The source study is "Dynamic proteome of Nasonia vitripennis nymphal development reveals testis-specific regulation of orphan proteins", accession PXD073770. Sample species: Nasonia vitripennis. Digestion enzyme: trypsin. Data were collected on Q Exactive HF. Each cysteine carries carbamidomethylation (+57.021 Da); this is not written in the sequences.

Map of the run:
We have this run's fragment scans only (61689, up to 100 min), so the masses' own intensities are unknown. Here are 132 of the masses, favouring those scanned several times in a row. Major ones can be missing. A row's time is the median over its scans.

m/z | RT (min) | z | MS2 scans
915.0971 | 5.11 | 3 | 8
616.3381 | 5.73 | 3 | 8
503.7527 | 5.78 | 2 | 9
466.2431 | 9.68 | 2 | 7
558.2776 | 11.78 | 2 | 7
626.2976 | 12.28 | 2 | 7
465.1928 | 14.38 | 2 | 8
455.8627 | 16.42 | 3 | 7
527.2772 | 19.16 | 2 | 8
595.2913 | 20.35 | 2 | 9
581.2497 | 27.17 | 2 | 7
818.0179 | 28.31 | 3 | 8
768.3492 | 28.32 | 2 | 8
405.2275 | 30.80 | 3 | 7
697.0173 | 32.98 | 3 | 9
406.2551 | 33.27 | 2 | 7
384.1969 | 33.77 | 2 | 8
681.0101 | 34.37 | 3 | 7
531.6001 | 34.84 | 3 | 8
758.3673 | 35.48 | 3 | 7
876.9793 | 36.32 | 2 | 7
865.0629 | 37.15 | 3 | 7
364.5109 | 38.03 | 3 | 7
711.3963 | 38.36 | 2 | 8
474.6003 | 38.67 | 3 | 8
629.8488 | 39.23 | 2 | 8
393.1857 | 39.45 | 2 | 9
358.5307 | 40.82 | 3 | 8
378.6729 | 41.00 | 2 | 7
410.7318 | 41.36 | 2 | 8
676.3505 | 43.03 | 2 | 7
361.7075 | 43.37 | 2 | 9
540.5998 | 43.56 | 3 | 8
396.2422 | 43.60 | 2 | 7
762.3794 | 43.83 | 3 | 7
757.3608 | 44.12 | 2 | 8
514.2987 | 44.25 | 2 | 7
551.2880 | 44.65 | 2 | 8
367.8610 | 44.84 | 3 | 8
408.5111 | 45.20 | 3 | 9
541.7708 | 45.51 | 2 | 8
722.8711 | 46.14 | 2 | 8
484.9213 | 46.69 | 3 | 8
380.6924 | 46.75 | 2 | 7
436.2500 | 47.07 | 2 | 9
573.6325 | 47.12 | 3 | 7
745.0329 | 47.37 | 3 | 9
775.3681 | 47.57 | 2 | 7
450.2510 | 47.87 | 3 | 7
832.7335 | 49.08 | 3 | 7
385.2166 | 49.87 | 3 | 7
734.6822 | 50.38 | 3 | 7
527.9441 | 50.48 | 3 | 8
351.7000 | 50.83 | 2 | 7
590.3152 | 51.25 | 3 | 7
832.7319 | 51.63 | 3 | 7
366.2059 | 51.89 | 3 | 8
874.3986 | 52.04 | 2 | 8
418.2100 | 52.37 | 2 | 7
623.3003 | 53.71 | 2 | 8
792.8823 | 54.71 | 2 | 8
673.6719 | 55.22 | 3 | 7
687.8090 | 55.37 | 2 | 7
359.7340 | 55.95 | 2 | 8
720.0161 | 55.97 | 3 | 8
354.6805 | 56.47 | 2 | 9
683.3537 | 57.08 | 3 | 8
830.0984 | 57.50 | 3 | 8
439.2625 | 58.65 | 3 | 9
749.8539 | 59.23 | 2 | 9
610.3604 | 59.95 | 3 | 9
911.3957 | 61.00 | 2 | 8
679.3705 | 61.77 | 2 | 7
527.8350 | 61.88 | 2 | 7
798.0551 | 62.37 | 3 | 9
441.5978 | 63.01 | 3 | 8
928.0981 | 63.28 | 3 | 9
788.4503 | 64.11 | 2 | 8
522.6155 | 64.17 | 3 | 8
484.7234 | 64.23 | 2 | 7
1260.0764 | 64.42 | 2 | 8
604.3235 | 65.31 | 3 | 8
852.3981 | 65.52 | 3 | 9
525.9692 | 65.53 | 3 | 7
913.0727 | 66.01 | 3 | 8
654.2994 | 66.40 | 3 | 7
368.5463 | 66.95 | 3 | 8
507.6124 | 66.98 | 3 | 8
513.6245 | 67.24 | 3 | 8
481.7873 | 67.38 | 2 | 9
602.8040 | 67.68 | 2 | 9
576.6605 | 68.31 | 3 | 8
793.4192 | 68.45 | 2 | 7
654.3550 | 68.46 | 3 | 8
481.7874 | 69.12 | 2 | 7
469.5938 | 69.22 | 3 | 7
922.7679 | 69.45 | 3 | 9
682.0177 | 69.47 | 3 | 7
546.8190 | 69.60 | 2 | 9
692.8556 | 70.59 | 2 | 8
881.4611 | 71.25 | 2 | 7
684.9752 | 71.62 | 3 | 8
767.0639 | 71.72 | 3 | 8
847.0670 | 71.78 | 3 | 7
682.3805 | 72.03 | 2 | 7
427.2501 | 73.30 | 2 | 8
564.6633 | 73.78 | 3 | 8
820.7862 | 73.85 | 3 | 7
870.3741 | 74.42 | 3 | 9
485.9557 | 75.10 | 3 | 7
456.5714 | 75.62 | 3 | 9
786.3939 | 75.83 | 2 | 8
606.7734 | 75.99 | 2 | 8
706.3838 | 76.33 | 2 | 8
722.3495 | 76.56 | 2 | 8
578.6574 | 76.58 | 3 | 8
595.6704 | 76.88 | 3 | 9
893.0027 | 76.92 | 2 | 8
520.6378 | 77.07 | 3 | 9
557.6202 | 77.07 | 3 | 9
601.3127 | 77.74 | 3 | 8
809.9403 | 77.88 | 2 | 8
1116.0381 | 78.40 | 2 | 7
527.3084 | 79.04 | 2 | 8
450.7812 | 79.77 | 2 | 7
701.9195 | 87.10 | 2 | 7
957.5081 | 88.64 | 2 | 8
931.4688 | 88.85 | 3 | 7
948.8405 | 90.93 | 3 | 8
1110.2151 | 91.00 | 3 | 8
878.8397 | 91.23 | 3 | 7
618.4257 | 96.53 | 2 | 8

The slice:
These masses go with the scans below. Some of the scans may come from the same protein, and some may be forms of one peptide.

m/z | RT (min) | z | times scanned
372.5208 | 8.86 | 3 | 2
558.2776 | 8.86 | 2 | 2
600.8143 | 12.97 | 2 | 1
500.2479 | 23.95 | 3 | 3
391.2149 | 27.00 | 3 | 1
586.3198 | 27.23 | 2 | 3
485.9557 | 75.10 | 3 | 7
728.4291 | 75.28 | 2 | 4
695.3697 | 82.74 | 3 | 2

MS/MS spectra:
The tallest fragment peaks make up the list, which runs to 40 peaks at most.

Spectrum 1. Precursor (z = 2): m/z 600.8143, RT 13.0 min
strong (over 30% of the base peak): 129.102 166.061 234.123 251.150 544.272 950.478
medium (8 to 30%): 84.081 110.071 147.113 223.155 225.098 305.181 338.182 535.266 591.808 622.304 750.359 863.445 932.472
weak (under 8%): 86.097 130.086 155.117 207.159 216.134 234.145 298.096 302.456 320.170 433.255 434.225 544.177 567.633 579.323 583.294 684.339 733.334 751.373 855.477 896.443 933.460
What each peak is:
147.113,y1 +K
234.145,y2 +S
305.181,y3 +A
434.225,y4 +E
535.266,y5 +T
622.304,y6 +S
750.359,y7 +Q
863.445,y8 +L
950.478,y9 +S
544.272,y10^2+ +H
251.150,b2 +IH
338.182,b3 +S
579.323,b5 +LQ
896.443,b8 +STE
129.102,y1-H2O
130.086,y1-NH3
216.134,y2-H2O
733.334,y7-NH3
932.472,y9-H2O
933.460,y9-NH3
320.170,b3-H2O
433.255,b4-H2O
223.155,a2
591.808,prec-H2O^2+
225.098,HS internal
84.081,immonium K-NH3
86.097,immonium L/I
110.071,immonium H
Peptide call: IHSLQSTEASK
Est. probability: 99%
Protein: a variant or close relative of transketolase (100115215, A0A7M7G1J0)

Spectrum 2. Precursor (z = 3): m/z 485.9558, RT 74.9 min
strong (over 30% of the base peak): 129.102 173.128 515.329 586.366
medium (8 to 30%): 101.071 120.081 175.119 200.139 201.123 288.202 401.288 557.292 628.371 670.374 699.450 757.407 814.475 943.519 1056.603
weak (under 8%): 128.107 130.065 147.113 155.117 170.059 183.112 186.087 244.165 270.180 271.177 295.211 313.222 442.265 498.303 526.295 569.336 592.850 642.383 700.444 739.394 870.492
What each peak is:
175.119,y1 +R
288.202,y2 +L
401.288,y3 +I
515.329,y4 +N
586.366,y5 +A
699.450,y6 +L
814.475,y7 +D
943.519,y8 +E
1056.603,y9 +L
592.850,y10^2+ +K
628.371,y11^2+ +A
201.123,b2 +TV
642.383,b6
757.407,b7 +D
870.492,b8 +L
271.177,y2-NH3
498.303,y4-NH3
569.336,y5-NH3
183.112,b2-H2O
739.394,b7-H2O
173.128,a2
244.165,a3
186.087,AN internal
200.139,AK internal
313.222,AKL internal
442.265,AKLE internal
Peptide call: TVAKLEDLANILR
Est. probability: 99%
Protein: transketolase (100115215, A0A7M7G1J0)

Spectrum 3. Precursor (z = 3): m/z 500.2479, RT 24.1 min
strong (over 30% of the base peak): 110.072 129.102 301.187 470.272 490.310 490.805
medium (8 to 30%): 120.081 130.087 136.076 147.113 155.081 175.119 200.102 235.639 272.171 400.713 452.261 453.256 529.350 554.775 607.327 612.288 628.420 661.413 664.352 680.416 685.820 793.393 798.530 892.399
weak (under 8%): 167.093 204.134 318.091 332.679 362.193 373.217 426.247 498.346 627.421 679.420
What each peak is:
175.119,y1 +R
272.171,y2 +P
373.217,y3 +T
470.272,y4 +P
235.639,y4^2+
607.327,y5 +H
664.352,y6 +G
332.679,y6^2+
793.393,y7 +E
554.775,y10^2+ +SDL
612.288,y11^2+ +D
685.820,y12^2+ +F
892.399,b8
452.261,y4-H2O
318.091,DSD internal
110.072,immonium H
120.081,immonium F
Peptide call: KFDSDLEGHPTPR
Est. probability: 99%
Protein: transketolase (100115215, A0A7M7G1J0)

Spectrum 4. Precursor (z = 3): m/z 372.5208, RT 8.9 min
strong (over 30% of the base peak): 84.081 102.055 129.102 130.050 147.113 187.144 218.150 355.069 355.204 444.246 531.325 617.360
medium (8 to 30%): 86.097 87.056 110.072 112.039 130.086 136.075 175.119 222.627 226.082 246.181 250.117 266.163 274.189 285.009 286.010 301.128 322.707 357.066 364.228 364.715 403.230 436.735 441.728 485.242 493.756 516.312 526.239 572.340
What each peak is:
147.113,y1 +K
218.150,y2 +A
444.246,y4 +PE
222.627,y4^2+
572.340,y5 +K
355.204,y6^2+ +H
436.735,y7^2+ +Y
493.756,y8^2+ +N
130.050,b1 +[Acetyl]-S
129.102,y1-H2O
130.086,y1-NH3
485.242,y8-NH3^2+
226.082,b2-H2O
102.055,a1
84.081,immonium K-NH3
87.056,immonium N
110.072,immonium H
136.075,immonium Y
Peptide call: [Acetyl]-SNYHKPEAK
Est. probability: 99%
Protein: transketolase (100115215, A0A7M7G1J0)

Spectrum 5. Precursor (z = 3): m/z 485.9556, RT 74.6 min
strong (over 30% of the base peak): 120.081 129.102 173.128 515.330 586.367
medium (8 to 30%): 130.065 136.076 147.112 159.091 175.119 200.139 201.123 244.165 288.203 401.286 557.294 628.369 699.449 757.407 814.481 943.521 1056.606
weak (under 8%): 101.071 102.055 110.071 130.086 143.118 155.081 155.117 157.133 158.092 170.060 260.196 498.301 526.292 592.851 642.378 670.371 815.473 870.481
The same precursor as scan 2 and at about the same time. The peaks in common include scan 2's y4, y5, y6, y7, y8, y9, y10^2+ and y11^2+.
What each peak is:
175.119,y1 +R
288.203,y2 +L
401.286,y3 +I
515.330,y4 +N
586.367,y5 +A
699.449,y6 +L
814.481,y7 +D
943.521,y8 +E
1056.606,y9 +L
592.851,y10^2+ +K
628.369,y11^2+ +A
201.123,b2 +TV
642.378,b6
757.407,b7 +D
870.481,b8 +L
158.092,y1-NH3
498.301,y4-NH3
173.128,a2
244.165,a3
200.139,AK internal
102.055,immonium E
Peptide call: TVAKLEDLANILR
Est. probability: 99%
Protein: transketolase (100115215, A0A7M7G1J0)

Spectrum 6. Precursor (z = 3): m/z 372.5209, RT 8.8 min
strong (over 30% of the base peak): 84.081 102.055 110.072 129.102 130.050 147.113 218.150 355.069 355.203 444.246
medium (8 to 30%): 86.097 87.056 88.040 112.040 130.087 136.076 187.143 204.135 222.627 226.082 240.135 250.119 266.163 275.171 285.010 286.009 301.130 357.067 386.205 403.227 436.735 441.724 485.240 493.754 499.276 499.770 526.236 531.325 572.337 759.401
The same precursor as scan 4 and at about the same time. The peaks in common include that scan's y1, y2, y4, y4^2+, y5, y6^2+, y7^2+ and y8^2+.
What each peak is:
147.113,y1 +K
218.150,y2 +A
444.246,y4 +PE
222.627,y4^2+
572.337,y5 +K
355.203,y6^2+ +H
436.735,y7^2+ +Y
493.754,y8^2+ +N
130.050,b1 +[Acetyl]-S
129.102,y1-H2O
130.087,y1-NH3
485.240,y8-NH3^2+
226.082,b2-H2O
102.055,a1
266.163,HK internal
301.130,YH internal
84.081,immonium K-NH3
87.056,immonium N
110.072,immonium H
136.076,immonium Y
Peptide call: [Acetyl]-SNYHKPEAK
Est. probability: 99%
Protein: transketolase (100115215, A0A7M7G1J0)

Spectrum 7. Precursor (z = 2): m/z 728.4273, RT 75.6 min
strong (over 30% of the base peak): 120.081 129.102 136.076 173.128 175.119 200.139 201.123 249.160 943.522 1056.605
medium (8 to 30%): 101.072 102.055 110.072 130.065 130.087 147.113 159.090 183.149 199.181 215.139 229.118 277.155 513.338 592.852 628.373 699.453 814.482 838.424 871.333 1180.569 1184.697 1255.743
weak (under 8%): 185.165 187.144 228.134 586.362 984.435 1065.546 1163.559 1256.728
Same neutral mass as scan 5, at another charge. Shared peaks include that scan's y1, y5, y6, y7, y8, y9, y10^2+ and y11^2+.
What each peak is:
175.119,y1 +R
586.362,y5
699.453,y6 +L
814.482,y7 +D
943.522,y8 +E
1056.605,y9 +L
1184.697,y10 +K
592.852,y10^2+
1255.743,y11 +A
628.373,y11^2+
201.123,b2 +TV
513.338,b5 +AKL
173.128,a2
102.055,immonium E
Peptide call: TVAKLEDLANILR
Est. probability: 99%
Protein: transketolase (100115215, A0A7M7G1J0)

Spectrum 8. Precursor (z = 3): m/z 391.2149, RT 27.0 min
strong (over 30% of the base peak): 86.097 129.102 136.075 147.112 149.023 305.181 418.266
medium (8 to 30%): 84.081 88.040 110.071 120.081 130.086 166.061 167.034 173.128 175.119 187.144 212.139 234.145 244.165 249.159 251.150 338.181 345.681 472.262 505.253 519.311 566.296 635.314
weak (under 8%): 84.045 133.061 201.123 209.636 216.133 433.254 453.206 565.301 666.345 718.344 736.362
What each peak is:
147.112,y1 +K
234.145,y2 +S
305.181,y3 +A
418.266,y4 +L
209.636,y4^2+
519.311,y5 +T
251.150,b2 +IH
338.181,b3 +S
566.296,b5 +LD
129.102,y1-H2O
130.086,y1-NH3
216.133,y2-H2O
201.123,y4-NH3^2+
433.254,b4-H2O
635.314,b6-H2O
736.362,b7-H2O
453.206,HSLD internal
84.081,immonium K-NH3
86.097,immonium L/I
88.040,immonium D
110.071,immonium H
Peptide call: IHSLDSTLASK
Est. probability: 99%
Protein: transketolase (100115215, A0A7M7G1J0)

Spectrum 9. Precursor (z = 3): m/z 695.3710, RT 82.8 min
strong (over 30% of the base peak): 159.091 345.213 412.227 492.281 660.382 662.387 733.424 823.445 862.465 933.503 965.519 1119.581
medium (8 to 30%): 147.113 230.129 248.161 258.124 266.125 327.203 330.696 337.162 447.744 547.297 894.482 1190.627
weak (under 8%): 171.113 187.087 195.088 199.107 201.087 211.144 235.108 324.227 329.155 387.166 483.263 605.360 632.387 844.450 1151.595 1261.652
What each peak is:
147.113,y1 +K
248.161,y2 +T
345.213,y3 +P
492.281,y4 +F
605.360,y5 +L
662.387,y6 +G
733.424,y7 +A
862.465,y8 +E
933.503,y9 +A
1119.581,y10 +W
1190.627,y11 +A
1261.652,y12 +A
195.088,b2 +GH
266.125,b3 +A
337.162,b4 +A
547.297,b6 +PI
660.382,b7 +L
330.696,b7^2+
823.445,b8 +Y
412.227,b8^2+
894.482,b9 +A
447.744,b9^2+
965.519,b10 +A
483.263,b10^2+
1151.595,b11 +W
327.203,y3-H2O
844.450,y8-H2O
632.387,a7
171.113,GL internal
199.107,PT internal
201.087,AE internal
211.144,PI internal
230.129,AW-CO internal
235.108,YA internal
258.124,AW internal
324.227,PIL internal
387.166,WAE internal
159.091,immonium W
Peptide call: GHAAPILYAAWAEAGLFPTK
Est. probability: 99%
Protein: transketolase (100115215, A0A7M7G1J0)

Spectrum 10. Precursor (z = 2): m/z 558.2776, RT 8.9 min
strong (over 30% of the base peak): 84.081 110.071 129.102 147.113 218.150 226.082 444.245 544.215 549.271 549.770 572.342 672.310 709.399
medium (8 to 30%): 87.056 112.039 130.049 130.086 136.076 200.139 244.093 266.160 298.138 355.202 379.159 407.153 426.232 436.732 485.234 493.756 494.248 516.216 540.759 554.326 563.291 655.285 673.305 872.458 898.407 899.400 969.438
The same neutral mass as scan 4, at another charge and at about the same time. Recurring here: scan 4's b1, y1, y2, y4, y5, y6^2+, y7^2+ and y8^2+.
What each peak is:
147.113,y1 +K
218.150,y2 +A
444.245,y4 +PE
572.342,y5 +K
709.399,y6 +H
355.202,y6^2+
872.458,y7 +Y
436.732,y7^2+
493.756,y8^2+ +N
130.049,b1 +[Acetyl]-S
244.093,b2 +N
407.153,b3 +Y
544.215,b4 +H
672.310,b5 +K
898.407,b7 +PE
969.438,b8 +A
129.102,y1-H2O
130.086,y1-NH3
200.139,y2-H2O
426.232,y4-H2O
554.326,y5-H2O
226.082,b2-H2O
655.285,b5-NH3
379.159,a3
516.216,a4
549.271,prec-H2O^2+
549.770,prec-NH3^2+
266.160,HK internal
298.138,PEA internal
84.081,immonium K-NH3
87.056,immonium N
110.071,immonium H
136.076,immonium Y
Peptide call: [Acetyl]-SNYHKPEAK
Est. probability: 99%
Protein: transketolase (100115215, A0A7M7G1J0)

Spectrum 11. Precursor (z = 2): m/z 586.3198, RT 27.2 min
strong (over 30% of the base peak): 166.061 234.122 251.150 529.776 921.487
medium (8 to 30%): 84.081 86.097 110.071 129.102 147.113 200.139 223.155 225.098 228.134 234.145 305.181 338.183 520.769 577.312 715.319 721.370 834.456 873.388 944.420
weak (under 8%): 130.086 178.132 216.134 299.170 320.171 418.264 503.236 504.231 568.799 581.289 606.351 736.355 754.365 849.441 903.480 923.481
The same neutral mass as scan 8, in a different charge state and at about the same time. Recurring here: that scan's b2, b3, y1, y2, y3 and y4.
What each peak is:
147.113,y1 +K
234.145,y2 +S
305.181,y3 +A
418.264,y4 +L
721.370,y7 +DST
834.456,y8 +L
921.487,y9 +S
529.776,y10^2+ +H
251.150,b2 +IH
338.183,b3 +S
754.365,b7
129.102,y1-H2O
130.086,y1-NH3
216.134,y2-H2O
903.480,y9-H2O
520.769,y10-H2O^2+
320.171,b3-H2O
736.355,b7-H2O
849.441,b8-H2O
223.155,a2
577.312,prec-H2O^2+
225.098,HS internal
84.081,immonium K-NH3
86.097,immonium L/I
110.071,immonium H
Peptide call: IHSLDSTLASK
Est. probability: 99%
Protein: transketolase (100115215, A0A7M7G1J0)

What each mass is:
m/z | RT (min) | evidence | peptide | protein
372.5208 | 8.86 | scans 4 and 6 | [Acetyl]-SNYHKPEAK | transketolase (A0A7M7G1J0)
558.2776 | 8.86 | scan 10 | [Acetyl]-SNYHKPEAK | transketolase (A0A7M7G1J0)
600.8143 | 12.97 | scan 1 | IHSLQSTEASK | a variant or close relative of transketolase (A0A7M7G1J0)
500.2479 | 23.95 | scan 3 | KFDSDLEGHPTPR | transketolase (A0A7M7G1J0)
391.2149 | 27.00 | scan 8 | IHSLDSTLASK | transketolase (A0A7M7G1J0)
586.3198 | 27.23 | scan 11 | IHSLDSTLASK | transketolase (A0A7M7G1J0)
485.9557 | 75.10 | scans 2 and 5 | TVAKLEDLANILR | transketolase (A0A7M7G1J0)
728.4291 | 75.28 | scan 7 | TVAKLEDLANILR | transketolase (A0A7M7G1J0)
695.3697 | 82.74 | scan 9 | GHAAPILYAAWAEAGLFPTK | transketolase (A0A7M7G1J0)

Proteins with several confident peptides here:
- Scans 1, 2, 3, 4, 5, 6, 7, 8, 9, 10 and 11: 6 peptides of transketolase (100115215, A0A7M7G1J0) or of its close relatives.